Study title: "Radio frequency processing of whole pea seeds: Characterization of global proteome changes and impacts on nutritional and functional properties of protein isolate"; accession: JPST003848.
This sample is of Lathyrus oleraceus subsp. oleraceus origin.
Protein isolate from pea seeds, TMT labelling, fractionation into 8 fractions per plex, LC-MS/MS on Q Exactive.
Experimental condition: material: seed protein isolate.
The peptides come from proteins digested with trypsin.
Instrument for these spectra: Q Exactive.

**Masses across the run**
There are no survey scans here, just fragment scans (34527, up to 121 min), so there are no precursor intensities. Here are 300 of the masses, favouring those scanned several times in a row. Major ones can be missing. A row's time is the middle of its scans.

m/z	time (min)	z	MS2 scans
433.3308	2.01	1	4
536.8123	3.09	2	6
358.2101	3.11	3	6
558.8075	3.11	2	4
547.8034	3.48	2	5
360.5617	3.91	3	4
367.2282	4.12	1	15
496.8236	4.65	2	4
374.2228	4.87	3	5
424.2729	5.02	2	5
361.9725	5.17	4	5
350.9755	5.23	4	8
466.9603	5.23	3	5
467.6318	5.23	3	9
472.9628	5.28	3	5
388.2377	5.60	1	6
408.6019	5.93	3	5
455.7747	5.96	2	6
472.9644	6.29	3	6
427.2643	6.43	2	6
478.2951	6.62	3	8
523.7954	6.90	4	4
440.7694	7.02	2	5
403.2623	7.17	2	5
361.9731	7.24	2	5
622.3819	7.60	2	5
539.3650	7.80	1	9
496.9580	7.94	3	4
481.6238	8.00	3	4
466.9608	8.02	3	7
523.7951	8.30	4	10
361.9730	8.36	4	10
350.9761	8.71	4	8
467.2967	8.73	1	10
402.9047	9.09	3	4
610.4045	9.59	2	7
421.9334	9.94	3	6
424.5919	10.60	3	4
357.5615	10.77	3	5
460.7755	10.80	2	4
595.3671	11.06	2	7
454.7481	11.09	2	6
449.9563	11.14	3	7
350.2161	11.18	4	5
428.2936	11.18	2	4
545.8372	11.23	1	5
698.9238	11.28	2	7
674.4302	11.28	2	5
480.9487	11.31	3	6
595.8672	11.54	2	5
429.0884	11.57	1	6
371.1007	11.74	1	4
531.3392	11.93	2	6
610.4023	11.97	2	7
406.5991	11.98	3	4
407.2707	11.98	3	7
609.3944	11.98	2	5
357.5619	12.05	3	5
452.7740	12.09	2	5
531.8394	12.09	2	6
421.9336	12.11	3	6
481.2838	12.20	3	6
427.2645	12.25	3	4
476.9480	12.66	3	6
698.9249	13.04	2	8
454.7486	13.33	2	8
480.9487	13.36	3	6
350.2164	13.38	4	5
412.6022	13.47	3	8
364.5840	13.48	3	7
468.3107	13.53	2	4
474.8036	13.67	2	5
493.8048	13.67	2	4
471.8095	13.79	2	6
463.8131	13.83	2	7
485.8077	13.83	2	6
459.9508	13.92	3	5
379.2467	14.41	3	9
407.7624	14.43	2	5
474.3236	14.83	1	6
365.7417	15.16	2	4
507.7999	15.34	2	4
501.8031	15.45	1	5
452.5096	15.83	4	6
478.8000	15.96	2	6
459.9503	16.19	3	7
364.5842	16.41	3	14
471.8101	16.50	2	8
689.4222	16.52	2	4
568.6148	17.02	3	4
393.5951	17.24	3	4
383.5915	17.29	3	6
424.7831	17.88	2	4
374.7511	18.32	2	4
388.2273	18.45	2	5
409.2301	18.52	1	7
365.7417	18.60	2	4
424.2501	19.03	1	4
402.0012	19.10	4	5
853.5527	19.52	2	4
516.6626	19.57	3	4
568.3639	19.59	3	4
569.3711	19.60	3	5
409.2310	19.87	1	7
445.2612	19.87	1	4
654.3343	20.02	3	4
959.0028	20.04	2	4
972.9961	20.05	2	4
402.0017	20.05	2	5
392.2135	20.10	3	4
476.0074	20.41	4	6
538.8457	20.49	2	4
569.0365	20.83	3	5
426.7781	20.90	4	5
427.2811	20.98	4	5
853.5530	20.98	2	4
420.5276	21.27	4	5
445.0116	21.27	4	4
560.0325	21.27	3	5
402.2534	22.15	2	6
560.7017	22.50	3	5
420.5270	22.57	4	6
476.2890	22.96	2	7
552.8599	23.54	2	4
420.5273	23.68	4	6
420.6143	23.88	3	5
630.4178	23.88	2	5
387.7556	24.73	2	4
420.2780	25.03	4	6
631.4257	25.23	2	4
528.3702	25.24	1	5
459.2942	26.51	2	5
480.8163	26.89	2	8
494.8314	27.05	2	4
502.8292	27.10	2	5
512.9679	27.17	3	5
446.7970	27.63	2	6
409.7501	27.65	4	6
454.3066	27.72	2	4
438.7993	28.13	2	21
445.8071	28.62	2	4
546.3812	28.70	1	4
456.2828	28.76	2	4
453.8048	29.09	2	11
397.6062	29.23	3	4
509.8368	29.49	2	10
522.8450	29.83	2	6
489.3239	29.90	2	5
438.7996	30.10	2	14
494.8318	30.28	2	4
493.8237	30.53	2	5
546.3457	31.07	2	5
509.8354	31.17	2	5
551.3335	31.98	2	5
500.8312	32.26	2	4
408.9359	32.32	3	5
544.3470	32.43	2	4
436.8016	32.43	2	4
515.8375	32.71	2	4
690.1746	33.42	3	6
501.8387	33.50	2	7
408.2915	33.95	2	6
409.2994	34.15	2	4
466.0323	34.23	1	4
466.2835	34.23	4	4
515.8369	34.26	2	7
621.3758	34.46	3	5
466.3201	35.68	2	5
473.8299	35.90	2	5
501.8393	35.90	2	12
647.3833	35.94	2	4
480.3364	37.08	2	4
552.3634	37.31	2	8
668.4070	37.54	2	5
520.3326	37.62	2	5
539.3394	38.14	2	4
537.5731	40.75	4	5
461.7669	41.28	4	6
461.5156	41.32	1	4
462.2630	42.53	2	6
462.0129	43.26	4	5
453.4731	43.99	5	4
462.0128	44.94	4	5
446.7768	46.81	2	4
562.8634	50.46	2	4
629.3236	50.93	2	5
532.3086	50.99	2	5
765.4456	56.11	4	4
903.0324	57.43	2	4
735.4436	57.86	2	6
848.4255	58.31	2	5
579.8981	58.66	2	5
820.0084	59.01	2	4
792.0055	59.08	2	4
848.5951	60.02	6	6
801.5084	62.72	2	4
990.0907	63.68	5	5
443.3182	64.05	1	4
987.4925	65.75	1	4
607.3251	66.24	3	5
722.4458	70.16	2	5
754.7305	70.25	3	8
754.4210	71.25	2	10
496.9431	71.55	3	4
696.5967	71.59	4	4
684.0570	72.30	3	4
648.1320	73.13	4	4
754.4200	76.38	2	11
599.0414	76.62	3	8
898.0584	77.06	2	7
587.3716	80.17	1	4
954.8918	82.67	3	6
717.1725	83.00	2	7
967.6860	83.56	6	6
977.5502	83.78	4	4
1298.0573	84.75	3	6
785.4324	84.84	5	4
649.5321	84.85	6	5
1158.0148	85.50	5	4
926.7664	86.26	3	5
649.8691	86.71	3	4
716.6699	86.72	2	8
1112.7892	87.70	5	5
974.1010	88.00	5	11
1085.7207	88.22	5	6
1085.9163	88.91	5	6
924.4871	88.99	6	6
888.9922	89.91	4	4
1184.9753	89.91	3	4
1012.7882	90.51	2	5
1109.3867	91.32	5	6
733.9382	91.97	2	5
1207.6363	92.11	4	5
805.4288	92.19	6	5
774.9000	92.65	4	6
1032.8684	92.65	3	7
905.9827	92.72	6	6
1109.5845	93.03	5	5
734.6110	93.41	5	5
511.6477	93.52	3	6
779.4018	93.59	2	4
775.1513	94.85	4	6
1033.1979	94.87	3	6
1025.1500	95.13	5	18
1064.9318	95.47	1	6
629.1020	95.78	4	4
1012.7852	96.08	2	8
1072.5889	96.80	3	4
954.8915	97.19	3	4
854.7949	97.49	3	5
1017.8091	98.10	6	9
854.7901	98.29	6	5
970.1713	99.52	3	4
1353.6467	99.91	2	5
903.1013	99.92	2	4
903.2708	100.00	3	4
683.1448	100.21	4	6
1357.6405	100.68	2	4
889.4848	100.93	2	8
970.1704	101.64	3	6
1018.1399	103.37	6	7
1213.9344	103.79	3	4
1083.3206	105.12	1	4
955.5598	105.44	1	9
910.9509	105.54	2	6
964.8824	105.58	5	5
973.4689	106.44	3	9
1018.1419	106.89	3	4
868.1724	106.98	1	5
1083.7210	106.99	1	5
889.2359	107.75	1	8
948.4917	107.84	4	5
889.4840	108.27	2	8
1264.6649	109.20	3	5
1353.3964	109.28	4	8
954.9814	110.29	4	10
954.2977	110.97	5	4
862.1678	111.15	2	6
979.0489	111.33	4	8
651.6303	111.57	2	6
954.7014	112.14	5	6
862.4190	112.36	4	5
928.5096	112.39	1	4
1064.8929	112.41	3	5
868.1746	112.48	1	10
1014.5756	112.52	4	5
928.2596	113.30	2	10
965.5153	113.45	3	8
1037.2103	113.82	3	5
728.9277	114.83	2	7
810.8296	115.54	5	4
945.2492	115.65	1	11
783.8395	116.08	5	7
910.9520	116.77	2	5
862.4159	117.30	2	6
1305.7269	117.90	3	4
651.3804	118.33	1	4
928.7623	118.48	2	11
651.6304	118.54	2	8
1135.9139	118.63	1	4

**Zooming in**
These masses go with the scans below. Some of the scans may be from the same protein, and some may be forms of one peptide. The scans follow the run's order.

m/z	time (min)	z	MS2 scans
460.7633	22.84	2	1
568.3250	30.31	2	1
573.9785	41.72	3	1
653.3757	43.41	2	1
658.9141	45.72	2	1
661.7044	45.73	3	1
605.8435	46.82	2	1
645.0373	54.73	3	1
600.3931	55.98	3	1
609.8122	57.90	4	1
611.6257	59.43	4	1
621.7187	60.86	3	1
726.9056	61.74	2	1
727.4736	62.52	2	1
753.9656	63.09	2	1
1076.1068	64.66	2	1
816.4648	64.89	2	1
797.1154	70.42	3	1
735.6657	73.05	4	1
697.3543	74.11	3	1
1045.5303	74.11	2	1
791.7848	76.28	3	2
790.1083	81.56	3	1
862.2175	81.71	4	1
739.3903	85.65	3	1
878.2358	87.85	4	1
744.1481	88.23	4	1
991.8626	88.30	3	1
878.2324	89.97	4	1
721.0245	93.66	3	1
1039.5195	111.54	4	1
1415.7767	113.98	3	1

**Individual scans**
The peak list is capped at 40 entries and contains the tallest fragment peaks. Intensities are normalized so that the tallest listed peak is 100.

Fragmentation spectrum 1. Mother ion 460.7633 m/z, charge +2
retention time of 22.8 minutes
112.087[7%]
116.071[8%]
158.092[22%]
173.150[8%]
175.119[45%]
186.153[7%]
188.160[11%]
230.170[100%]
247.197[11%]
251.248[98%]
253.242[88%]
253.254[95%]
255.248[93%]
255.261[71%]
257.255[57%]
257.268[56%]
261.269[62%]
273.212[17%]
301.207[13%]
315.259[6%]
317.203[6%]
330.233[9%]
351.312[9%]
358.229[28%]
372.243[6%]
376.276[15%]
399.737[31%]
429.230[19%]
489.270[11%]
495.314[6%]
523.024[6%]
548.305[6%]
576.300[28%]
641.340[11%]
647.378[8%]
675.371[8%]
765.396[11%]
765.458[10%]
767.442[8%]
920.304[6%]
Match: [TMT6plex]-AGMSVAR
Reliability: 85%
Other candidates: other - 15%
Source protein: Pyruvate kinase (KIW84_064783, A0A9D5A6L6)
Fragment matches: 175.119 is y1, 301.207 is b1, 358.229 is b2, 489.270 is b3, 576.300 is b4, 675.371 is b5, 158.092 is y1-NH3, 273.212 is a1, 330.233 is a2, 548.305 is a4, 647.378 is a5, 112.087 is R-NH3 immonium, 230.170 is tag ion

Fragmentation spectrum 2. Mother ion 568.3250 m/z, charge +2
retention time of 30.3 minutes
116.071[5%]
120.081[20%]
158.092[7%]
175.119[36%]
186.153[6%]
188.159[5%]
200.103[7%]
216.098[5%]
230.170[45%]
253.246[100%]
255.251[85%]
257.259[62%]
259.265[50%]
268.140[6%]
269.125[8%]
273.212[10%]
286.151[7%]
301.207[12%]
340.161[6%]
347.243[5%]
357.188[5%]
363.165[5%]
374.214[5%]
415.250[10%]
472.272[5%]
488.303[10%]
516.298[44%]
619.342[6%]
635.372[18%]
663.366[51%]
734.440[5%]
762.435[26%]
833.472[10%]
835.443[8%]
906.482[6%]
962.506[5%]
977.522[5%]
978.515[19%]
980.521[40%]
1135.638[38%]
Match: [TMT6plex]-ANTFVAQR
Reliability: 99%
Source protein: malate dehydrogenase (nemdh, O81609)
Fragment matches: 175.119 is y1, 374.214 is y3, 835.443 is y7, 301.207 is b1, 415.250 is b2, 516.298 is b3, 663.366 is b4, 762.435 is b5, 833.472 is b6, 158.092 is y1-NH3, 286.151 is y2-NH3, 357.188 is y3-NH3, 273.212 is a1, 488.303 is a3, 635.372 is a4, 734.440 is a5, 1135.638 is precursor, 363.165 is NTF internal, 120.081 is F immonium, 230.170 is tag ion

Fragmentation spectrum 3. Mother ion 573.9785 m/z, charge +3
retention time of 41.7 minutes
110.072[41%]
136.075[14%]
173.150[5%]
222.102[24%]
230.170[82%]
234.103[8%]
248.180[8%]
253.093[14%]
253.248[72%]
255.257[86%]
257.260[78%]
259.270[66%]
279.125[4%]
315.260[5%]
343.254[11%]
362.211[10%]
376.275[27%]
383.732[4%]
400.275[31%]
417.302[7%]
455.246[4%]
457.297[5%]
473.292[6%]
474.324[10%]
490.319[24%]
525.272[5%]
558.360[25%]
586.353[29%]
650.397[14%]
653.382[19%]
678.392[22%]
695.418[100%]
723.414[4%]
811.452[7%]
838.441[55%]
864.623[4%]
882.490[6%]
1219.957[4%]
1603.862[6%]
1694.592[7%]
Match: [TMT6plex]-LGWHDAGTYNK[TMT6plex]
Reliability: 99%
Source protein: L-ascorbate peroxidase (KIW84_052616, A0A9D4WQH1)
Fragment matches: 376.275 is y1, 490.319 is y2, 653.382 is y3, 811.452 is y5, 882.490 is y6, 343.254 is b1, 400.275 is b2, 586.353 is b3, 723.414 is b4, 362.211 is b4²⁺, 838.441 is b5, 455.246 is b6²⁺, 473.292 is y2-NH3, 525.272 is b8-H2O²⁺, 315.260 is a1, 558.360 is a3, 695.418 is a4, 110.072 is H immonium, 136.075 is Y immonium, 230.170 is tag ion

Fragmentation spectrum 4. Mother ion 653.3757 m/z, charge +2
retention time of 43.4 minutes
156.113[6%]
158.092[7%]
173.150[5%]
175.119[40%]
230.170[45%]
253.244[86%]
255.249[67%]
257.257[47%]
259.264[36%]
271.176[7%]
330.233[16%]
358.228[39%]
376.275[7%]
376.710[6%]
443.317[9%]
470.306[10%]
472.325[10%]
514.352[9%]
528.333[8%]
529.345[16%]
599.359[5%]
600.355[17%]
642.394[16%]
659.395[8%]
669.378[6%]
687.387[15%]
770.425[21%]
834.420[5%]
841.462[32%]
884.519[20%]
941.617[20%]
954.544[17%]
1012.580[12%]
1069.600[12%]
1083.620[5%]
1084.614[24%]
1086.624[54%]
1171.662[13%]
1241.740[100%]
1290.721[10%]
Match: [TMT6plex]-QIESM[Oxidation]ALLR
Reliability: 99%
Source protein: Heat shock 70 kDa protein 8 (KIW84_065475, A0A9D5A9T4)
Fragment matches: 175.119 is y1, 472.325 is y4, 358.228 is b1, 600.355 is b3, 687.387 is b4, 834.420 is b5, 158.092 is y1-NH3, 271.176 is y2-NH3, 642.394 is y6-CH4SO, 884.519 is y8-CH4SO, 669.378 is b4-H2O, 770.425 is b5-CH4SO, 841.462 is b6-CH4SO, 954.544 is b7-CH4SO, 330.233 is a1, 443.317 is a2, 659.395 is a4, 230.170 is tag ion

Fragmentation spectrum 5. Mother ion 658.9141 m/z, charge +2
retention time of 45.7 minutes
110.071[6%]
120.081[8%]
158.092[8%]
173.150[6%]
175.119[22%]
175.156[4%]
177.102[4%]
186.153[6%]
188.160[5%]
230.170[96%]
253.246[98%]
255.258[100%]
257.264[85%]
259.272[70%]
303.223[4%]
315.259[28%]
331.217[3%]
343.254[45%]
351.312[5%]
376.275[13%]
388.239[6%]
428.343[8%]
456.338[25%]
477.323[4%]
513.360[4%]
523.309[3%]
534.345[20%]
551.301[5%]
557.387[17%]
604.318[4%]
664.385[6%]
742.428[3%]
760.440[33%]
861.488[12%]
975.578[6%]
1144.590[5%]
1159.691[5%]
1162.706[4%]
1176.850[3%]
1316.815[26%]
Match: [TMT6plex]-LITPEGTK[TMT6plex]
Reliability: 99%
Source protein: Ferredoxin-2 (Q7M258)
Fragment matches: 376.275 is y1, 477.323 is y2, 534.345 is y3, 760.440 is y5, 861.488 is y6, 343.254 is b1, 456.338 is b2, 557.387 is b3, 742.428 is y5-H2O, 315.259 is a1, 428.343 is a2, 1316.815 is precursor, 230.170 is tag ion

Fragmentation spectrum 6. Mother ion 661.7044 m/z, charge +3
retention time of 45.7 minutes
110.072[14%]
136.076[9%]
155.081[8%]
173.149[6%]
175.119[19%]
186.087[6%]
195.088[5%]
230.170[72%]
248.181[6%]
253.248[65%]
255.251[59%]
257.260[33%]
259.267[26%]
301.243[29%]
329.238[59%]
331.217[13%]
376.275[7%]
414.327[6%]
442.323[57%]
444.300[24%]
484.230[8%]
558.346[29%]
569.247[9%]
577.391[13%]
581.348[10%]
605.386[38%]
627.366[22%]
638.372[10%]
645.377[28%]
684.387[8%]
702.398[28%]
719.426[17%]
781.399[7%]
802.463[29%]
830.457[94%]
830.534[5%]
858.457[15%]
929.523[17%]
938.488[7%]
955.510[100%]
Match: [TMT6plex]-TLNSGQVVPGYGHGVLR
Reliability: 99%
Source protein: Citrate synthase (KIW84_013593, A0A9D5GYC5)
Fragment matches: 175.119 is y1, 581.348 is y5, 638.372 is y6, 858.457 is y8, 955.510 is y9, 331.217 is b1, 444.300 is b2, 558.346 is b3, 645.377 is b4, 702.398 is b5, 830.457 is b6, 929.523 is b7, 938.488 is y9-NH3, 627.366 is b4-H2O, 684.387 is b5-H2O, 802.463 is a6, 155.081 is PG internal, 186.087 is GQ internal, 195.088 is GH internal, 569.247 is PGYGHG internal, 110.072 is H immonium, 136.076 is Y immonium, 230.170 is tag ion

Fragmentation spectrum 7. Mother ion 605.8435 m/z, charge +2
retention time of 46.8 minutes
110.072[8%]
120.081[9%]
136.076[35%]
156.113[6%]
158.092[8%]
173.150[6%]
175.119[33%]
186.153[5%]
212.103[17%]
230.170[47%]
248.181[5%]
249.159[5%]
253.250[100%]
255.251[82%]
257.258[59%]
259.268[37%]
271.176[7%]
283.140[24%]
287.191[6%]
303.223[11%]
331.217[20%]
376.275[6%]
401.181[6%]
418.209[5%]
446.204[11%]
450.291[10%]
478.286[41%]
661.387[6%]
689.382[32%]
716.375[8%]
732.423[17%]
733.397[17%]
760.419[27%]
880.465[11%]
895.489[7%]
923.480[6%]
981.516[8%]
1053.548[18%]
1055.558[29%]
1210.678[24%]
Match: [TMT6plex]-TFPNAYIR
Reliability: 99%
Source protein: Ribulose bisphosphate carboxylase small subunit (KIW84_040443, A0A9D4X7I8)
Fragment matches: 175.119 is y1, 733.397 is y6, 880.465 is y7, 331.217 is b1, 478.286 is b2, 689.382 is b4, 760.419 is b5, 923.480 is b6, 158.092 is y1-NH3, 271.176 is y2-NH3, 716.375 is y6-NH3, 303.223 is a1, 450.291 is a2, 661.387 is a4, 732.423 is a5, 895.489 is a6, 1210.678 is precursor, 283.140 is PNA internal, 446.204 is PNAY internal, 120.081 is F immonium, 136.076 is Y immonium, 230.170 is tag ion

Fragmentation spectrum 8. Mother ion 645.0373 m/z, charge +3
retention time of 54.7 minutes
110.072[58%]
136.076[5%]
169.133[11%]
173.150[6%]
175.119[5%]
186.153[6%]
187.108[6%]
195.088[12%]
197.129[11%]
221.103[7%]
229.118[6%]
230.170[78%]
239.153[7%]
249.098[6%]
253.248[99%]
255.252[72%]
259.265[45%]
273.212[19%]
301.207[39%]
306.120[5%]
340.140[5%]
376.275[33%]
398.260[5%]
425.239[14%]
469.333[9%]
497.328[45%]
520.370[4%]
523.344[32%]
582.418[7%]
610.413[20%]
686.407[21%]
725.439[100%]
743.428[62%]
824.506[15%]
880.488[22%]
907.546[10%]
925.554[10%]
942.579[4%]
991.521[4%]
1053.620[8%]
Match: [TMT6plex]-APVIDVTQHGYFK[TMT6plex]
Reliability: 99%
Source protein: 60S ribosomal protein L27a-3 (KIW84_053421, A0A9D4WSY8)
Fragment matches: 376.275 is y1, 523.344 is y2, 686.407 is y3, 743.428 is y4, 880.488 is y5, 301.207 is b1, 398.260 is b2, 497.328 is b3, 610.413 is b4, 725.439 is b5, 824.506 is b6, 925.554 is b7, 1053.620 is b8, 991.521 is y6-NH3, 907.546 is b7-H2O, 273.212 is a1, 469.333 is a3, 582.418 is a4, 169.133 is PV-CO internal, 195.088 is HG internal, 197.129 is PV internal, 229.118 is ID internal, 425.239 is PVID internal, 110.072 is H immonium, 136.076 is Y immonium, 230.170 is tag ion

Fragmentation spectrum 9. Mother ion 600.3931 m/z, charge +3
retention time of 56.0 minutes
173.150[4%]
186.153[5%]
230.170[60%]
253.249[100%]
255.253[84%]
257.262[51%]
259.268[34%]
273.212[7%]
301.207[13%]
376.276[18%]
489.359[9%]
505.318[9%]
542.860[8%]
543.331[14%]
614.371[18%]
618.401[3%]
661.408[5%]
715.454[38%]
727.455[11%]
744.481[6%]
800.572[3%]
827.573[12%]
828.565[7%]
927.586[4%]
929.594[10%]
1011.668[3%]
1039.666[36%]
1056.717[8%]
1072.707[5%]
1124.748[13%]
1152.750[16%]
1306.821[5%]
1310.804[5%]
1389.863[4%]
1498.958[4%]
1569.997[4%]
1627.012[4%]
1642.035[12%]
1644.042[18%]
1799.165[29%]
Match: [TMT6plex]-ALEALK[TMT6plex]PELK[TMT6plex]
Reliability: 99%
Source protein: malate dehydrogenase (nemdh, O81609)
Fragment matches: 376.276 is y1, 489.359 is y2, 618.401 is y3, 715.454 is y4, 1072.707 is y5, 1498.958 is y9, 301.207 is b1, 543.331 is b3, 614.371 is b4, 727.455 is b5, 542.860 is b6²⁺, 1310.804 is b8, 273.212 is a1, 1799.165 is precursor, 230.170 is tag ion

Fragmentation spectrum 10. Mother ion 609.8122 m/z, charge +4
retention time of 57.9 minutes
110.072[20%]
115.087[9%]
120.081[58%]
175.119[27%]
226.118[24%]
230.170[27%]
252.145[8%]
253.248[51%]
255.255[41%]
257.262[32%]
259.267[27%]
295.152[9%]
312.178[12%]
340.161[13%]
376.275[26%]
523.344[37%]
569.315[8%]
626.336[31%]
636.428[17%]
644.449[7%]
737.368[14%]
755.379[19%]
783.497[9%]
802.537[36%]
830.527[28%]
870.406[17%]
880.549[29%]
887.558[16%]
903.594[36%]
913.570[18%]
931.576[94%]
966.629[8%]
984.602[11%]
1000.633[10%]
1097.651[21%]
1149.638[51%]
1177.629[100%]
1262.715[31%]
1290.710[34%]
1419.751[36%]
Match: [+229.1629]-K[+229.1629]GWTPC[+45.9877]LEFDEGGSIHR
Reliability: 90%
Source protein: Ribulose bisphosphate carboxylase small subunit (KIW84_040443, A0A9D4X7I8)
Fragment matches: 175.119 is y1, 312.178 is y2, 569.315 is y5, 626.336 is y6, 755.379 is y7, 870.406 is y8, 644.449 is b2, 830.527 is b3, 931.576 is b4, 1177.629 is b6, 1290.710 is b7, 1419.751 is b8, 295.152 is y2-NH3, 737.368 is y7-H2O, 913.570 is b4-H2O, 802.537 is a3, 1149.638 is a6, 1262.715 is a7, 110.072 is H immonium, 120.081 is F immonium, 230.170 is tag ion

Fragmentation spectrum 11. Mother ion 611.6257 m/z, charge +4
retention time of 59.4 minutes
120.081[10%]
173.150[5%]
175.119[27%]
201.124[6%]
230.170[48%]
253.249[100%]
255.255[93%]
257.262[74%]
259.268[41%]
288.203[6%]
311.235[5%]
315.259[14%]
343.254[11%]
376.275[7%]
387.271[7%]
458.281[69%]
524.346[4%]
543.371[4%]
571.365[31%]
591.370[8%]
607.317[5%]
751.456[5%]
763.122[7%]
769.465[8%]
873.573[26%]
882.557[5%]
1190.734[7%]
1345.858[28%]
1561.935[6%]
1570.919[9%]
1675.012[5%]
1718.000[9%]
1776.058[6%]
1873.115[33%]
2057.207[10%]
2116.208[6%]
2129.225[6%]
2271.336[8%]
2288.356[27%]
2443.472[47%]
Match: [TMT6plex]-IDLPTLTDK[TMT6plex]DK[TMT6plex]EVIR
Reliability: 99%
Source protein: Pyruvate kinase (KIW84_064783, A0A9D5A6L6)
Fragment matches: 175.119 is y1, 288.203 is y2, 387.271 is y3, 873.573 is y5, 1345.858 is y7, 1561.935 is y9, 1675.012 is y10, 1776.058 is y11, 1873.115 is y12, 343.254 is b1, 458.281 is b2, 571.365 is b3, 769.465 is b5, 882.557 is b6, 1570.919 is b10, 2057.207 is b12, 751.456 is b5-H2O, 315.259 is a1, 543.371 is a3, 2443.472 is precursor, 230.170 is tag ion

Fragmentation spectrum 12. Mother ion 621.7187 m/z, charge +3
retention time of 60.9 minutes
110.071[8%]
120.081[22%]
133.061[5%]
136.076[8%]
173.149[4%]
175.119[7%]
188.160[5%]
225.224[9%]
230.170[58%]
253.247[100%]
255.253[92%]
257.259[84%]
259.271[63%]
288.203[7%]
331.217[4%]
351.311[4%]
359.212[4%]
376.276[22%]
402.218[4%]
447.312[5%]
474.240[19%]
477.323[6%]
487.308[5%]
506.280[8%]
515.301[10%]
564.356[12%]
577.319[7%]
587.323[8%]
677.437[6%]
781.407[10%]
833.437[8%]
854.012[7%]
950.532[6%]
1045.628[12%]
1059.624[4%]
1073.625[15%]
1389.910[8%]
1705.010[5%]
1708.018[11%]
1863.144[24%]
Match: [TMT6plex]-EDIK[TMT6plex]ELLSTK[TMT6plex]
Reliability: 90%
Source protein: L-ascorbate peroxidase (KIW84_052616, A0A9D4WQH1)
Fragment matches: 376.276 is y1, 477.323 is y2, 564.356 is y3, 677.437 is y4, 1389.910 is y8, 359.212 is b1, 474.240 is b2, 587.323 is b3, 1073.625 is b5, 331.217 is a1, 1045.628 is a5, 1863.144 is precursor, 230.170 is tag ion

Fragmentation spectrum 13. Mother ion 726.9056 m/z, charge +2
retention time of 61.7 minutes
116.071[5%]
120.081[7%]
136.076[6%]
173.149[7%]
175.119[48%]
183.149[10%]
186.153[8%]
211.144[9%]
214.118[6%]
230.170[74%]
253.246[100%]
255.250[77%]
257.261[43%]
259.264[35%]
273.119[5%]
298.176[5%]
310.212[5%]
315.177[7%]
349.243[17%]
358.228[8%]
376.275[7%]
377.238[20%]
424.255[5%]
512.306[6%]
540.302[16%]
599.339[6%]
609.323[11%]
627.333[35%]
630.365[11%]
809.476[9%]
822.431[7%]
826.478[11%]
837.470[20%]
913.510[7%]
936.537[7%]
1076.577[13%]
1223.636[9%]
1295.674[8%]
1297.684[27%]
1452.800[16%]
Match: [TMT6plex]-FYSPIVNIDR
Reliability: 99%
Source protein: 60S ribosomal protein L27a-3 (KIW84_053421, A0A9D4WSY8)
Fragment matches: 175.119 is y1, 826.478 is y7, 913.510 is y8, 1076.577 is y9, 377.238 is b1, 540.302 is b2, 627.333 is b3, 837.470 is b5, 936.537 is b6, 273.119 is y2-NH3, 609.323 is b3-H2O, 349.243 is a1, 512.306 is a2, 599.339 is a3, 809.476 is a5, 1452.800 is precursor, 298.176 is SPI internal, 310.212 is PIV internal, 424.255 is PIVN internal, 120.081 is F immonium, 136.076 is Y immonium, 230.170 is tag ion

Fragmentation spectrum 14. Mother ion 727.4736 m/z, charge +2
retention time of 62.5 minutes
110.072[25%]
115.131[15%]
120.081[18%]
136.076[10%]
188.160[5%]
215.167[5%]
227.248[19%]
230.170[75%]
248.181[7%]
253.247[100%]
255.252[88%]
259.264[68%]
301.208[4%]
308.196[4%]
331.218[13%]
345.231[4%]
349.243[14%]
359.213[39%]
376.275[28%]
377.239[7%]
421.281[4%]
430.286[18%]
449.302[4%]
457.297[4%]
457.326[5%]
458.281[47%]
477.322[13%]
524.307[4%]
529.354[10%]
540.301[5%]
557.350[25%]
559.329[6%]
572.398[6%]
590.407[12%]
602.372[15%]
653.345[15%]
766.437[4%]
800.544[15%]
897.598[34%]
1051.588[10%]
Match: [TMT6plex]-EVVPPILTK[TMT6plex]
Reliability: 99%
Source protein: Citrate synthase (KIW84_013593, A0A9D5GYC5)
Fragment matches: 376.275 is y1, 477.322 is y2, 590.407 is y3, 800.544 is y5, 897.598 is y6, 449.302 is y6²⁺, 359.213 is b1, 458.281 is b2, 557.350 is b3, 572.398 is y3-H2O, 331.218 is a1, 430.286 is a2, 529.354 is a3, 308.196 is PPI internal, 421.281 is PPIL internal, 230.170 is tag ion

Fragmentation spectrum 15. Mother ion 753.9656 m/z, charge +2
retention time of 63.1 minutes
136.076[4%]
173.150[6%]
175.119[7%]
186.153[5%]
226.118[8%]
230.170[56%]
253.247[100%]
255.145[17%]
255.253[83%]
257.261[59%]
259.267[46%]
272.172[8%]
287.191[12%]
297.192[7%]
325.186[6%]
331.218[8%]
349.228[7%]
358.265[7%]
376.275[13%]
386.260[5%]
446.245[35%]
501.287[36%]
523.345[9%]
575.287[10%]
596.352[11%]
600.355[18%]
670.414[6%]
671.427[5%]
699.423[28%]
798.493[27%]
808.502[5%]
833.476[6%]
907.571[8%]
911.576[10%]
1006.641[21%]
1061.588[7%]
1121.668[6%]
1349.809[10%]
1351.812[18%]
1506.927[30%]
Match: [TMT6plex]-GVDVVVIPAGVPR
Reliability: 99%
Source protein: malate dehydrogenase (nemdh, O81609)
Fragment matches: 175.119 is y1, 272.172 is y2, 596.352 is y6, 808.502 is y8, 907.571 is y9, 1006.641 is y10, 1121.668 is y11, 287.191 is b1, 386.260 is b2, 501.287 is b3, 600.355 is b4, 699.423 is b5, 798.493 is b6, 911.576 is b7, 255.145 is y2-NH3, 358.265 is a2, 671.427 is a5, 1506.927 is precursor, 226.118 is PAG internal, 325.186 is PAGV internal, 230.170 is tag ion

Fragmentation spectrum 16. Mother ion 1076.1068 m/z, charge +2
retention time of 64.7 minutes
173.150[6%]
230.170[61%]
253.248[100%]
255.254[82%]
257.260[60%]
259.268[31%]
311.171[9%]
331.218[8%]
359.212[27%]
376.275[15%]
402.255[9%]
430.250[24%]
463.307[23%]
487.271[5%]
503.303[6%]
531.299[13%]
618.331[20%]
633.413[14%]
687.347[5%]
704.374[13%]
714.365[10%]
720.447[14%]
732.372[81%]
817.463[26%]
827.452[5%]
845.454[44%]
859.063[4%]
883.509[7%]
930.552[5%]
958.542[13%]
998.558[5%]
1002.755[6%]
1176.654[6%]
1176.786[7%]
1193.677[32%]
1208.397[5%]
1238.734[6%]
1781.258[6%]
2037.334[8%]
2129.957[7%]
Match: [TMT6plex]-EATSNLLPVNYSGLSK[TMT6plex]
Reliability: 99%
Source protein: Pyruvate kinase (KIW84_064783, A0A9D5A6L6)
Fragment matches: 376.275 is y1, 463.307 is y2, 633.413 is y4, 720.447 is y5, 883.509 is y6, 1193.677 is y9, 359.212 is b1, 430.250 is b2, 531.299 is b3, 618.331 is b4, 732.372 is b5, 845.454 is b6, 958.542 is b7, 1176.654 is y9-NH3, 714.365 is b5-H2O, 827.452 is b6-H2O, 331.218 is a1, 402.255 is a2, 503.303 is a3, 704.374 is a5, 817.463 is a6, 930.552 is a7, 311.171 is PVN internal, 230.170 is tag ion

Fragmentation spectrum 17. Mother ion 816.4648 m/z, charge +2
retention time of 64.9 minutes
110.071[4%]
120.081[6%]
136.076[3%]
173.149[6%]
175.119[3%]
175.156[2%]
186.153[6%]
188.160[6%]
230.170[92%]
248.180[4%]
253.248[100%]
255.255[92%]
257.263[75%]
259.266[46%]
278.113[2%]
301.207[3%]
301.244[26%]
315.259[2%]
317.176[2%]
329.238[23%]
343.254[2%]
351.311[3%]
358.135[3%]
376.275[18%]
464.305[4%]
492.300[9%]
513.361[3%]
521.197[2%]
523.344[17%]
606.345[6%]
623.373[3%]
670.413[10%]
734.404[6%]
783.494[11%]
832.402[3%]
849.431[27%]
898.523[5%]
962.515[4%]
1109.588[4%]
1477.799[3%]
Match: [TMT6plex]-VYNQDLFFK[TMT6plex]
Reliability: 99%
Source protein: Pyruvate kinase (KIW84_064783, A0A9D5A6L6)
Fragment matches: 376.275 is y1, 523.344 is y2, 670.413 is y3, 783.494 is y4, 898.523 is y5, 329.238 is b1, 492.300 is b2, 606.345 is b3, 734.404 is b4, 849.431 is b5, 962.515 is b6, 1109.588 is b7, 832.402 is b5-NH3, 301.244 is a1, 464.305 is a2, 358.135 is NQD internal, 521.197 is YNQD internal, 120.081 is F immonium, 136.076 is Y immonium, 230.170 is tag ion

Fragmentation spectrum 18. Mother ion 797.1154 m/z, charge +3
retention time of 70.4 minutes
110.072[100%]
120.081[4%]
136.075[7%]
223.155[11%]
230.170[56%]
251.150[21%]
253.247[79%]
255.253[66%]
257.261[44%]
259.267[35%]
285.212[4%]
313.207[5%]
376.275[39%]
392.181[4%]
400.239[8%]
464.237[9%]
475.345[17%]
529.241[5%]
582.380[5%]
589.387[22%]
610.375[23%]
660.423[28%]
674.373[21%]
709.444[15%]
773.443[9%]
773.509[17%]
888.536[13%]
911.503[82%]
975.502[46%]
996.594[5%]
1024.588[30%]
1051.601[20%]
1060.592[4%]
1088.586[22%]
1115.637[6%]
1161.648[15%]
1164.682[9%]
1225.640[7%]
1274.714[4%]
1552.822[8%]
Match: [TMT6plex]-M[Oxidation]SPLVSDLHLYDIANVK[TMT6plex]
Reliability: 99%
Source protein: malate dehydrogenase (nemdh, O81609)
Fragment matches: 376.275 is y1, 475.345 is y2, 589.387 is y3, 660.423 is y4, 773.509 is y5, 888.536 is y6, 1051.601 is y7, 1164.682 is y8, 464.237 is b2, 674.373 is b4, 773.443 is b5, 975.502 is b7, 1088.586 is b8, 1225.640 is b9, 400.239 is b2-CH4SO, 610.375 is b4-CH4SO, 709.444 is b5-CH4SO, 911.503 is b7-CH4SO, 1024.588 is b8-CH4SO, 1161.648 is b9-CH4SO, 1552.822 is b12-CH4SO, 1060.592 is a8, 223.155 is LH-CO internal, 251.150 is LH internal, 392.181 is LYD internal, 529.241 is HLYD internal, 110.072 is H immonium, 136.075 is Y immonium, 230.170 is tag ion

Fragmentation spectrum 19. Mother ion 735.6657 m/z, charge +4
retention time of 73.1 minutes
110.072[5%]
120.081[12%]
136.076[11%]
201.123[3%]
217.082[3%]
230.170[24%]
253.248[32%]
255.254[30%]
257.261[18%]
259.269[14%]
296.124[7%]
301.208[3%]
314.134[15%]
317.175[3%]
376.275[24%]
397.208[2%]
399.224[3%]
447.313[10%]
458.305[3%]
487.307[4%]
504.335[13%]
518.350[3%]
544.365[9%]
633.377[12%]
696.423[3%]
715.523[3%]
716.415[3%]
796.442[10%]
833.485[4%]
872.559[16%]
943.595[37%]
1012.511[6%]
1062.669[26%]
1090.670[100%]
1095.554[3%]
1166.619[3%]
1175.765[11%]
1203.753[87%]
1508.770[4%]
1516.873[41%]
Match: [TMT6plex]-K[TMT6plex]GVEAFIPTDLQGLSEYEQK[TMT6plex]
Reliability: 99%
Source protein: malate dehydrogenase (nemdh, O81609)
Fragment matches: 376.275 is y1, 504.335 is y2, 633.377 is y3, 796.442 is y4, 1012.511 is y6, 872.559 is b4, 943.595 is b5, 1090.670 is b6, 1203.753 is b7, 1516.873 is b10, 487.307 is y2-NH3, 715.523 is a3, 1062.669 is a6, 201.123 is LS internal, 217.082 is TD internal, 296.124 is PTD-H2O internal, 314.134 is PTD internal, 120.081 is F immonium, 136.076 is Y immonium, 230.170 is tag ion

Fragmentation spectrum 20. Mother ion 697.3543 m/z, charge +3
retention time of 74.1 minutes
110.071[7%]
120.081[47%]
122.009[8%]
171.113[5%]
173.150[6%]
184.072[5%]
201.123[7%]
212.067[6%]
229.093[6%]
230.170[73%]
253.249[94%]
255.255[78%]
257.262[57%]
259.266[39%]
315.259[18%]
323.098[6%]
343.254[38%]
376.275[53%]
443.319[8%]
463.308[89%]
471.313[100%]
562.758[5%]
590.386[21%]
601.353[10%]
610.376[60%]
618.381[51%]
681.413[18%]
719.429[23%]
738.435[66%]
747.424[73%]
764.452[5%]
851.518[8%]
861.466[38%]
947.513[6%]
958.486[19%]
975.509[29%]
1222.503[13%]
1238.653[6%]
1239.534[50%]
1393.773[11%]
Match: [+229.1629]-LQFENNC[+45.9877]DIGAFSK[+229.1629]
Reliability: 90%
Source protein: Eukaryotic translation initiation factor 6 (EIF6, A0A9D5BJV4)
Fragment matches: 376.275 is y1, 463.308 is y2, 610.376 is y3, 681.413 is y4, 738.435 is y5, 851.518 is y6, 343.254 is b1, 471.313 is b2, 618.381 is b3, 747.424 is b4, 861.466 is b5, 975.509 is b6, 1239.534 is b8, 601.353 is b3-NH3, 958.486 is b6-NH3, 1222.503 is b8-NH3, 315.259 is a1, 443.319 is a2, 590.386 is a3, 719.429 is a4, 947.513 is a6, 171.113 is IG internal, 229.093 is NN internal, 120.081 is F immonium, 230.170 is tag ion

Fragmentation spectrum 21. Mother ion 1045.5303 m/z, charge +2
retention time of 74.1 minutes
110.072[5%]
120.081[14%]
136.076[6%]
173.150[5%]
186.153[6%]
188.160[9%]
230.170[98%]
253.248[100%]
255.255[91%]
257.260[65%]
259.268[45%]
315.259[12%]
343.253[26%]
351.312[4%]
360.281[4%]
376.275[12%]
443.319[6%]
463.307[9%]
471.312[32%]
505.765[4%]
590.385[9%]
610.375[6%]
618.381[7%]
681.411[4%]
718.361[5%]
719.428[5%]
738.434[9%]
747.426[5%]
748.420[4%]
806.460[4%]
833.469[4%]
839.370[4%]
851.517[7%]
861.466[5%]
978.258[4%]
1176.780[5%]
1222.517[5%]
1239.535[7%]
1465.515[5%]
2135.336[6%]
Same neutral mass as scan 20, at another charge and at about the same time. Recurring here: that scan's b5, b8, y1, y2, y3, y4, y5 and y6.
Match: [+229.1629]-LQFENNC[+45.9877]DIGAFSK[+229.1629]
Reliability: 90%
Source protein: Eukaryotic translation initiation factor 6 (EIF6, A0A9D5BJV4)
Fragment matches: 376.275 is y1, 463.307 is y2, 610.375 is y3, 681.411 is y4, 738.434 is y5, 851.517 is y6, 343.253 is b1, 471.312 is b2, 618.381 is b3, 747.426 is b4, 861.466 is b5, 1239.535 is b8, 1222.517 is b8-NH3, 315.259 is a1, 443.319 is a2, 590.385 is a3, 719.428 is a4, 833.469 is a5, 120.081 is F immonium, 230.170 is tag ion

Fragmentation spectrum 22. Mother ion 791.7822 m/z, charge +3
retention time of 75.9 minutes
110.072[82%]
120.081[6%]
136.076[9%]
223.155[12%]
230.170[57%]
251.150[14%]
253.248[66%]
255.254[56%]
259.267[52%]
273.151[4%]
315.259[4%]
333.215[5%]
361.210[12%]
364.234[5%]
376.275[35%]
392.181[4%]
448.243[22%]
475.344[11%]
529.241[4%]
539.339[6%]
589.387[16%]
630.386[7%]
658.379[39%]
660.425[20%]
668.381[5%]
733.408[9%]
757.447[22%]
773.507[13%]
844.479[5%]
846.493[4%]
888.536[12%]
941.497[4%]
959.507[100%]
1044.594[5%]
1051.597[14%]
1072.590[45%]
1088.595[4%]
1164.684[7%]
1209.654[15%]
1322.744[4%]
Relative to scan 18, the neutral mass is about 16.00 Da lighter. Recurring here: scan 18's y1, y2, y3, y4, y5, y6, y7 and y8. Shifted by that mass: that scan's b2 to 448.243, b4 to 658.379, b5 to 757.447, b7 to 959.507, b8 to 1072.590.
Match: [TMT6plex]-MSPLVSDLHLYDIANVK[TMT6plex]
Reliability: 99%
Source protein: malate dehydrogenase (nemdh, O81609)
Fragment matches: 376.275 is y1, 475.344 is y2, 589.387 is y3, 660.425 is y4, 773.507 is y5, 888.536 is y6, 1051.597 is y7, 1164.684 is y8, 361.210 is b1, 448.243 is b2, 658.379 is b4, 757.447 is b5, 844.479 is b6, 959.507 is b7, 1072.590 is b8, 1209.654 is b9, 1322.744 is b10, 941.497 is b7-H2O, 333.215 is a1, 630.386 is a4, 1044.594 is a8, 223.155 is LH-CO internal, 251.150 is LH internal, 364.234 is LHL internal, 392.181 is LYD internal, 529.241 is HLYD internal, 110.072 is H immonium, 136.076 is Y immonium, 230.170 is tag ion

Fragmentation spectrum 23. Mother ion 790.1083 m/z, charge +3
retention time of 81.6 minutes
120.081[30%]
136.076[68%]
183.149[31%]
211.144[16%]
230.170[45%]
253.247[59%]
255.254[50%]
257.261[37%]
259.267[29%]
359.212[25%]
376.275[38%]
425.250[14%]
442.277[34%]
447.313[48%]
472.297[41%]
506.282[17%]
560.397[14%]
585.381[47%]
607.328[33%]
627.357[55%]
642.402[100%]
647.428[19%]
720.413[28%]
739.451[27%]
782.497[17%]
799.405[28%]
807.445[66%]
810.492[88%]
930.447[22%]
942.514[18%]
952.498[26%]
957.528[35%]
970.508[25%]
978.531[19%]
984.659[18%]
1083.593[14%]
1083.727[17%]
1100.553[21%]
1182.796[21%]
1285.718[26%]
Match: [TMT6plex]-FETLSYLPPLSDESIAK[TMT6plex]
Reliability: 99%
Source protein: Ribulose bisphosphate carboxylase small subunit (KIW84_040443, A0A9D4X7I8)
Fragment matches: 376.275 is y1, 447.313 is y2, 560.397 is y3, 647.428 is y4, 978.531 is y7, 1285.718 is y10, 506.282 is b2, 607.328 is b3, 720.413 is b4, 807.445 is b5, 970.508 is b6, 1083.593 is b7, 952.498 is b6-H2O, 942.514 is a6, 120.081 is F immonium, 136.076 is Y immonium, 230.170 is tag ion
Further peaks fit a co-eluting peptide: [TMT6plex]-ELIGPAM[Oxidation]YFGLMGDGQPIGR (3+, m/z 789.74): 442.277 is y4, 472.297 is b2, 585.381 is b3, 627.357 is y6, 642.402 is b4, 739.451 is b5, 799.405 is y8, 810.492 is b6, 930.447 is y9, 957.528 is b7, 1100.553 is y11

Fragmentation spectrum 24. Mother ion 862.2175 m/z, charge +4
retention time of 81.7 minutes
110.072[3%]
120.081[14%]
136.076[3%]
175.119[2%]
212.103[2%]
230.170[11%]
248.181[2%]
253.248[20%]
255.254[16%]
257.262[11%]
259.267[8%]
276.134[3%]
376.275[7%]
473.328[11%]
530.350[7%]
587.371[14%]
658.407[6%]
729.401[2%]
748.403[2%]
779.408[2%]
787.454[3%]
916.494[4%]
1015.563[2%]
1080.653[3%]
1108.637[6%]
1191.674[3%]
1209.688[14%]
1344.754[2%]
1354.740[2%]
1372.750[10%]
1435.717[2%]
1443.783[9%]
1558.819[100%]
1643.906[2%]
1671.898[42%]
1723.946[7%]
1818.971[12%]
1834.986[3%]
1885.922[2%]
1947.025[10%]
Match: [TMT6plex]-DK[TMT6plex]YSGVTYADLFQLAGATAVEEAGGPK[TMT6plex]
Reliability: 99%
Source protein: L-ascorbate peroxidase (KIW84_052616, A0A9D4WQH1)
Fragment matches: 376.275 is y1, 473.328 is y2, 530.350 is y3, 587.371 is y4, 658.407 is y5, 787.454 is y6, 916.494 is y7, 1015.563 is y8, 1108.637 is b6, 1209.688 is b7, 1372.750 is b8, 1443.783 is b9, 1558.819 is b10, 1671.898 is b11, 1818.971 is b12, 1947.025 is b13, 1191.674 is b7-H2O, 1354.740 is b8-H2O, 1344.754 is a8, 1643.906 is a11, 212.103 is GGP internal, 276.134 is FQ internal, 120.081 is F immonium, 136.076 is Y immonium, 230.170 is tag ion

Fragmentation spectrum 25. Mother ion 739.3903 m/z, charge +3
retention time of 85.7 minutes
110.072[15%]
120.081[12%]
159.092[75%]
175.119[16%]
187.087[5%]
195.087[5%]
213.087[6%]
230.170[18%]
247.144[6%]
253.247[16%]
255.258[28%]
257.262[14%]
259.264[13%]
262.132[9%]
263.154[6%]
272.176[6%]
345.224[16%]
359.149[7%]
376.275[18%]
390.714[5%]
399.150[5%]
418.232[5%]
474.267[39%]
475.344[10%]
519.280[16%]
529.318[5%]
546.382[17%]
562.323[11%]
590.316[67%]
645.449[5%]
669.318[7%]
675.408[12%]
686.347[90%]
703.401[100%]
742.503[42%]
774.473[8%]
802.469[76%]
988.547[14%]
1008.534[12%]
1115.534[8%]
Match: [TMT6plex]-GMTALVWLGSAVDPDEGIR
Reliability: 99%
Source protein: Citrate synthase (KIW84_013593, A0A9D5GYC5)
Fragment matches: 175.119 is y1, 345.224 is y3, 474.267 is y4, 686.347 is y6, 1115.534 is y11, 418.232 is b2, 519.280 is b3, 590.316 is b4, 703.401 is b5, 802.469 is b6, 988.547 is b7, 669.318 is y6-NH3, 562.323 is a4, 675.408 is a5, 774.473 is a6, 213.087 is DP internal, 399.150 is PDEG internal, 159.092 is W immonium, 230.170 is tag ion

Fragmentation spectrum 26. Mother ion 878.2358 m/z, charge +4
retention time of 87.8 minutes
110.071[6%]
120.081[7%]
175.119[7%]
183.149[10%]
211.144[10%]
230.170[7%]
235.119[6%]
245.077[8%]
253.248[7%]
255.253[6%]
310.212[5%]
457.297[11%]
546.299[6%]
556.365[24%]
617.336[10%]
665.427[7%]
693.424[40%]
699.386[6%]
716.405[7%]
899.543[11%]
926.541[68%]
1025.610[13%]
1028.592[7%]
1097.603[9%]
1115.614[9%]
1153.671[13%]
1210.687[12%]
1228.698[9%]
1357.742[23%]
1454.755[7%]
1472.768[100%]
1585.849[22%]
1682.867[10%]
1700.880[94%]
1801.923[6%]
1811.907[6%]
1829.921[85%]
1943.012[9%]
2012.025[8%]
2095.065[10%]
Match: [TMT6plex]-GGLVHPHTSIEDLDELSTLLQVPLVAGTVNR
Reliability: 99%
Source protein: Eukaryotic translation initiation factor 6 (EIF6, A0A9D5BJV4)
Fragment matches: 175.119 is y1, 546.299 is y5, 617.336 is y6, 716.405 is y7, 926.541 is y9, 1025.610 is y10, 1153.671 is y11, 457.297 is b3, 556.365 is b4, 693.424 is b5, 1028.592 is b8, 1115.614 is b9, 1228.698 is b10, 1357.742 is b11, 1472.768 is b12, 1585.849 is b13, 1700.880 is b14, 1829.921 is b15, 1943.012 is b16, 1097.603 is b9-H2O, 1210.687 is b10-H2O, 1454.755 is b12-H2O, 1682.867 is b14-H2O, 1811.907 is b15-H2O, 2012.025 is b17-H2O, 665.427 is a5, 1801.923 is a15, 183.149 is PL-CO internal, 211.144 is PL internal, 235.119 is HP internal, 245.077 is ED internal, 310.212 is VPL internal, 110.071 is H immonium, 230.170 is tag ion

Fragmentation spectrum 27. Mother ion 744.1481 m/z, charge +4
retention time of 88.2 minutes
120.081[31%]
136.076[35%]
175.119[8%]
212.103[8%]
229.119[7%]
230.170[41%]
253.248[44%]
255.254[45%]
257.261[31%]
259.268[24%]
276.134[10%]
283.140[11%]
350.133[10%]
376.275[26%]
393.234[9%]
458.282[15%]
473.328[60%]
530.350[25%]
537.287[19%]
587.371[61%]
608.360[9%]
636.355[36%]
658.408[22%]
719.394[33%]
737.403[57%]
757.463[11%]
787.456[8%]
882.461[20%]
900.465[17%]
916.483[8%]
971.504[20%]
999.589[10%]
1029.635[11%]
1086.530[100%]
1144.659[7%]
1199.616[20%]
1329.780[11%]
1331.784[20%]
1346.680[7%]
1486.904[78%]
Against scan 24, this peptide measures about 472.28 Da lighter. The peaks in common include that scan's y1, y2, y3, y4, y5 and y6. Shifted by that mass: that scan's b6 to 636.355 (b4 here), b7 to 737.403 (b5 here), b8 to 900.465 (b6 here), b9 to 971.504 (b7 here), b10 to 1086.530 (b8 here).
Match: [TMT6plex]-YSGVTYADLFQLAGATAVEEAGGPK[TMT6plex]
Reliability: 99%
Source protein: L-ascorbate peroxidase (KIW84_052616, A0A9D4WQH1)
Fragment matches: 376.275 is y1, 473.328 is y2, 530.350 is y3, 587.371 is y4, 658.408 is y5, 787.456 is y6, 393.234 is b1, 537.287 is b3, 636.355 is b4, 737.403 is b5, 900.465 is b6, 971.504 is b7, 1086.530 is b8, 1199.616 is b9, 1346.680 is b10, 719.394 is b5-H2O, 882.461 is b6-H2O, 608.360 is a4, 212.103 is GGP internal, 229.119 is DL internal, 276.134 is FQ internal, 283.140 is AGGP internal, 350.133 is YAD internal, 120.081 is F immonium, 136.076 is Y immonium, 230.170 is tag ion

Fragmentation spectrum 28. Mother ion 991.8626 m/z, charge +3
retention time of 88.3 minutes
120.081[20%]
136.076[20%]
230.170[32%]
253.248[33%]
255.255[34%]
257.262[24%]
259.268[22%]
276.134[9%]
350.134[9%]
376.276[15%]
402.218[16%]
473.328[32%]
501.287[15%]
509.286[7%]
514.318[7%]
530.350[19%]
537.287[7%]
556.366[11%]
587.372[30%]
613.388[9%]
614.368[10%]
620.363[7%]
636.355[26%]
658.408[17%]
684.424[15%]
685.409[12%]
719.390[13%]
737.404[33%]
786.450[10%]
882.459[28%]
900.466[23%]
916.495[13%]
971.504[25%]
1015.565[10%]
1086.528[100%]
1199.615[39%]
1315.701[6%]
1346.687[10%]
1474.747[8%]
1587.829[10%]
The same neutral mass as scan 27, in a different charge state and at about the same time. The peaks in common include scan 27's b8, b9, b10, y1, y2, y3, y4 and y5.
Match: [TMT6plex]-YSGVTYADLFQLAGATAVEEAGGPK[TMT6plex]
Reliability: 99%
Source protein: L-ascorbate peroxidase (KIW84_052616, A0A9D4WQH1)
Fragment matches: 376.276 is y1, 473.328 is y2, 530.350 is y3, 587.372 is y4, 658.408 is y5, 916.495 is y7, 1015.565 is y8, 1315.701 is y12, 537.287 is b3, 636.355 is b4, 737.404 is b5, 900.466 is b6, 971.504 is b7, 1086.528 is b8, 1199.615 is b9, 1346.687 is b10, 1474.747 is b11, 1587.829 is b12, 719.390 is b5-H2O, 882.459 is b6-H2O, 276.134 is FQ internal, 350.134 is YAD internal, 120.081 is F immonium, 136.076 is Y immonium, 230.170 is tag ion

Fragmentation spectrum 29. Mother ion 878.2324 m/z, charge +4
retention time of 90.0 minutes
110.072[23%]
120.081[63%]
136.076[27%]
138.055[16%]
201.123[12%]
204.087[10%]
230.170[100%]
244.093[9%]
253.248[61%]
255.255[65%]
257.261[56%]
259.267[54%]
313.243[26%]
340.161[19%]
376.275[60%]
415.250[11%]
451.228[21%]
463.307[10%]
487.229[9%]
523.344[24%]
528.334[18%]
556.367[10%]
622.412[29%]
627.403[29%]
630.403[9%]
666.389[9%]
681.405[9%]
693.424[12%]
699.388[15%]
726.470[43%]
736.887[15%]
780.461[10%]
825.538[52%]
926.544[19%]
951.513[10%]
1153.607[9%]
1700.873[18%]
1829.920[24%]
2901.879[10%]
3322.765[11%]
The same precursor as scan 26, but 2 min later. Shared peaks include scan 26's b4, b5, b14, b15 and y9.
Match: [TMT6plex]-GGLVHPHTSIEDLDELSTLLQVPLVAGTVNR
Reliability: 60%
Other candidates: other - 40%
Source protein: Eukaryotic translation initiation factor 6 (EIF6, A0A9D5BJV4), if the peptide is right
Fragment matches: 415.250 is y8²⁺, 926.544 is y9, 556.367 is b4, 693.424 is b5, 736.887 is b12²⁺, 1700.873 is b14, 1829.920 is b15, 699.388 is y7-NH3, 681.405 is y13-H2O²⁺, 110.072 is H immonium, 230.170 is tag ion

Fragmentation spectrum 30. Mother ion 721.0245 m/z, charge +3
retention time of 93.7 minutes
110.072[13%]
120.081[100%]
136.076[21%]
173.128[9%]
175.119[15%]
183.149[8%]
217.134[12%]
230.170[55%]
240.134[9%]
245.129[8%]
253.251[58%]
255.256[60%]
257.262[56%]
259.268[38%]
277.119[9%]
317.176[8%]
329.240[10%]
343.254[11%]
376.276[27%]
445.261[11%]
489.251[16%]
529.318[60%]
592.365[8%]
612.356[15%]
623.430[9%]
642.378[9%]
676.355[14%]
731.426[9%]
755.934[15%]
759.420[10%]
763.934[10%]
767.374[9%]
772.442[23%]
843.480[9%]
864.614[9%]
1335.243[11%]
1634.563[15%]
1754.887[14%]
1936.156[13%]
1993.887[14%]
Match: unassigned

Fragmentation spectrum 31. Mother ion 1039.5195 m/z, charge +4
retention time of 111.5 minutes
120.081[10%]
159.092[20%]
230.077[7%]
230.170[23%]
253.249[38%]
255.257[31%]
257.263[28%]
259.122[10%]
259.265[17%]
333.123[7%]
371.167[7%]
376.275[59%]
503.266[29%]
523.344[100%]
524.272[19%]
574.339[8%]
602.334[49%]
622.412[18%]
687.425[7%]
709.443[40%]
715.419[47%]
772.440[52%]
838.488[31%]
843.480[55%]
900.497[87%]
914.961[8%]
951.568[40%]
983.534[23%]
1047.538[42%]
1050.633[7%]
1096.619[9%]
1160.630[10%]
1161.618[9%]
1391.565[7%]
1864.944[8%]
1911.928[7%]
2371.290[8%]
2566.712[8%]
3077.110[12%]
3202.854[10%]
Match: [+229.1629]-GSEVIGAGM[+15.9949]IVNDWTAFC[+45.9877]GSDTTATELSVIESVFK[+229.1629]
Reliability: 90%
Source protein: Eukaryotic translation initiation factor 6 (EIF6, A0A9D5BJV4)
Fragment matches: 376.275 is y1, 523.344 is y2, 622.412 is y3, 709.443 is y4, 838.488 is y5, 951.568 is y6, 1050.633 is y7, 503.266 is b3, 602.334 is b4, 715.419 is b5, 772.440 is b6, 843.480 is b7, 900.497 is b8, 1047.538 is b9, 983.534 is b9-CH4SO, 1096.619 is b10-CH4SO, 574.339 is a4, 687.425 is a5, 230.077 is ND internal, 333.123 is GAGM[+15.9949] internal, 120.081 is F immonium, 159.092 is W immonium, 230.170 is tag ion

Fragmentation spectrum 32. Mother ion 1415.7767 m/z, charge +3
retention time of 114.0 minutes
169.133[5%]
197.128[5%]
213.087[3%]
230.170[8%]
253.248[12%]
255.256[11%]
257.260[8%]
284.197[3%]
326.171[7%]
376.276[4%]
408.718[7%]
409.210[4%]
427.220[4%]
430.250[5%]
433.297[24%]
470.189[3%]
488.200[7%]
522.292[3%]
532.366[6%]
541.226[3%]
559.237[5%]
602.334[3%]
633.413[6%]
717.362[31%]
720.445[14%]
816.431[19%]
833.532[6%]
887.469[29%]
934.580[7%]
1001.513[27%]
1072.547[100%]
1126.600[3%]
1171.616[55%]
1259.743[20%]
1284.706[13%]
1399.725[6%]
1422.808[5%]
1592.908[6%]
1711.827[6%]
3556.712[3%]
Match: [TMT6plex]-AEATDVANAVLDGSDAILLGAETLIGLYPVETISTVGK[TMT6plex]
Reliability: 99%
Source protein: Pyruvate kinase (KIW84_064783, A0A9D5A6L6)
Fragment matches: 376.276 is y1, 433.297 is y2, 532.366 is y3, 633.413 is y4, 720.445 is y5, 833.532 is y6, 934.580 is y7, 1259.743 is y10, 1422.808 is y11, 1592.908 is y13, 430.250 is b2, 602.334 is b4, 717.362 is b5, 816.431 is b6, 887.469 is b7, 1001.513 is b8, 1072.547 is b9, 1171.616 is b10, 1284.706 is b11, 1399.725 is b12, 1711.827 is b16-H2O, 169.133 is PV-CO internal, 197.128 is PV internal, 284.197 is AVL internal, 326.171 is PVE internal, 427.220 is PVET internal, 230.170 is tag ion

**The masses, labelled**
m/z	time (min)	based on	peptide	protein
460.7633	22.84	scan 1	[TMT6plex]-AGMSVAR	Pyruvate kinase (A0A9D5A6L6)
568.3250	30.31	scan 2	[TMT6plex]-ANTFVAQR	nemdh
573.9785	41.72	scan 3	[TMT6plex]-LGWHDAGTYNK[TMT6plex]	L-ascorbate peroxidase (A0A9D4WQH1)
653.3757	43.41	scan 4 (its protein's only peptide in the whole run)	[TMT6plex]-QIESM[Oxidation]ALLR	Heat shock 70 kDa protein 8 (A0A9D5A9T4) (rests on one peptide)
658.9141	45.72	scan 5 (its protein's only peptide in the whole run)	[TMT6plex]-LITPEGTK[TMT6plex]	Ferredoxin-2 (Q7M258) (rests on one peptide)
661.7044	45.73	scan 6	[TMT6plex]-TLNSGQVVPGYGHGVLR	Citrate synthase (A0A9D5GYC5)
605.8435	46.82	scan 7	[TMT6plex]-TFPNAYIR	Ribulose bisphosphate carboxylase small subunit (A0A9D4X7I8)
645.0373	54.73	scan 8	[TMT6plex]-APVIDVTQHGYFK[TMT6plex]	60S ribosomal protein L27a-3 (A0A9D4WSY8)
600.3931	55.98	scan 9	[TMT6plex]-ALEALK[TMT6plex]PELK[TMT6plex]	nemdh
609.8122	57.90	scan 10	[+229.1629]-K[+229.1629]GWTPC[+45.9877]LEFDEGGSIHR	Ribulose bisphosphate carboxylase small subunit (A0A9D4X7I8)
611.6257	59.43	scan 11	[TMT6plex]-IDLPTLTDK[TMT6plex]DK[TMT6plex]EVIR	Pyruvate kinase (A0A9D5A6L6)
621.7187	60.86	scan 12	[TMT6plex]-EDIK[TMT6plex]ELLSTK[TMT6plex]	L-ascorbate peroxidase (A0A9D4WQH1)
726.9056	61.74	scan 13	[TMT6plex]-FYSPIVNIDR	60S ribosomal protein L27a-3 (A0A9D4WSY8)
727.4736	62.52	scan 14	[TMT6plex]-EVVPPILTK[TMT6plex]	Citrate synthase (A0A9D5GYC5)
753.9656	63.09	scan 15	[TMT6plex]-GVDVVVIPAGVPR	nemdh
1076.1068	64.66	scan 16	[TMT6plex]-EATSNLLPVNYSGLSK[TMT6plex]	Pyruvate kinase (A0A9D5A6L6)
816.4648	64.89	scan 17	[TMT6plex]-VYNQDLFFK[TMT6plex]	Pyruvate kinase (A0A9D5A6L6)
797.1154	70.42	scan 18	[TMT6plex]-M[Oxidation]SPLVSDLHLYDIANVK[TMT6plex]	nemdh
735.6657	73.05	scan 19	[TMT6plex]-K[TMT6plex]GVEAFIPTDLQGLSEYEQK[TMT6plex]	nemdh
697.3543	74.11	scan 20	[+229.1629]-LQFENNC[+45.9877]DIGAFSK[+229.1629]	EIF6
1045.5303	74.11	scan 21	[+229.1629]-LQFENNC[+45.9877]DIGAFSK[+229.1629]	EIF6
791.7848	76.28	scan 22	[TMT6plex]-MSPLVSDLHLYDIANVK[TMT6plex]	nemdh
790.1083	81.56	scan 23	[TMT6plex]-FETLSYLPPLSDESIAK[TMT6plex]	Ribulose bisphosphate carboxylase small subunit (A0A9D4X7I8)
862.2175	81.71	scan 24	[TMT6plex]-DK[TMT6plex]YSGVTYADLFQLAGATAVEEAGGPK[TMT6plex]	L-ascorbate peroxidase (A0A9D4WQH1)
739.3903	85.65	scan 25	[TMT6plex]-GMTALVWLGSAVDPDEGIR	Citrate synthase (A0A9D5GYC5)
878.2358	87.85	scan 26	[TMT6plex]-GGLVHPHTSIEDLDELSTLLQVPLVAGTVNR	EIF6
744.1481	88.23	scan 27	[TMT6plex]-YSGVTYADLFQLAGATAVEEAGGPK[TMT6plex]	L-ascorbate peroxidase (A0A9D4WQH1)
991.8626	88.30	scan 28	[TMT6plex]-YSGVTYADLFQLAGATAVEEAGGPK[TMT6plex]	L-ascorbate peroxidase (A0A9D4WQH1)
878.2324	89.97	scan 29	[TMT6plex]-GGLVHPHTSIEDLDELSTLLQVPLVAGTVNR (uncertain)	EIF6, if the peptide is right
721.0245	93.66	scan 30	unlabelled	-
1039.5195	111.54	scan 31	[+229.1629]-GSEVIGAGM[+15.9949]IVNDWTAFC[+45.9877]GSDTTATELSVIESVFK[+229.1629]	EIF6
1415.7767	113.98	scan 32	[TMT6plex]-AEATDVANAVLDGSDAILLGAETLIGLYPVETISTVGK[TMT6plex]	Pyruvate kinase (A0A9D5A6L6)

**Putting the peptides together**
- Scans 1, 11, 16, 17 and 32: 5 peptides of Pyruvate kinase (KIW84_064783, A0A9D5A6L6). These scans cover residues 52-58, 125-140, 199-213, 327-364 and 372-380 of its 526 residues.
- Scans 2, 9, 15, 18, 19 and 22: 5 peptides of malate dehydrogenase (nemdh, O81609). These scans cover residues 101-117, 147-159, 232-239 and 352-381 of its 398 residues.
- Scans 3, 12, 24, 27 and 28: 4 peptides of L-ascorbate peroxidase (KIW84_052616, A0A9D4WQH1). These scans cover residues 112-121, 130-140 and 181-207 of its 442 residues.
- Scans 6, 14 and 25: 3 peptides of Citrate synthase (KIW84_013593, A0A9D5GYC5). These scans cover residues 81-99, 342-358 and 389-397 of its 472 residues.
- Scans 7, 10 and 23: 3 peptides of Ribulose bisphosphate carboxylase small subunit (KIW84_040443, A0A9D4X7I8). These scans cover residues 78-94, 102-118 and 158-165 of its 189 residues.
- Scans 8 and 13: 2 peptides of 60S ribosomal protein L27a-3 (KIW84_053421, A0A9D4WSY8). These scans cover residues 79-88 and 107-119 of its 158 residues.
- Scans 20, 21, 26 and 31: 3 peptides of Eukaryotic translation initiation factor 6 (EIF6, A0A9D5BJV4). These scans cover residues 5-18 and 158-223 of its 245 residues. Scan 29 may belong here too.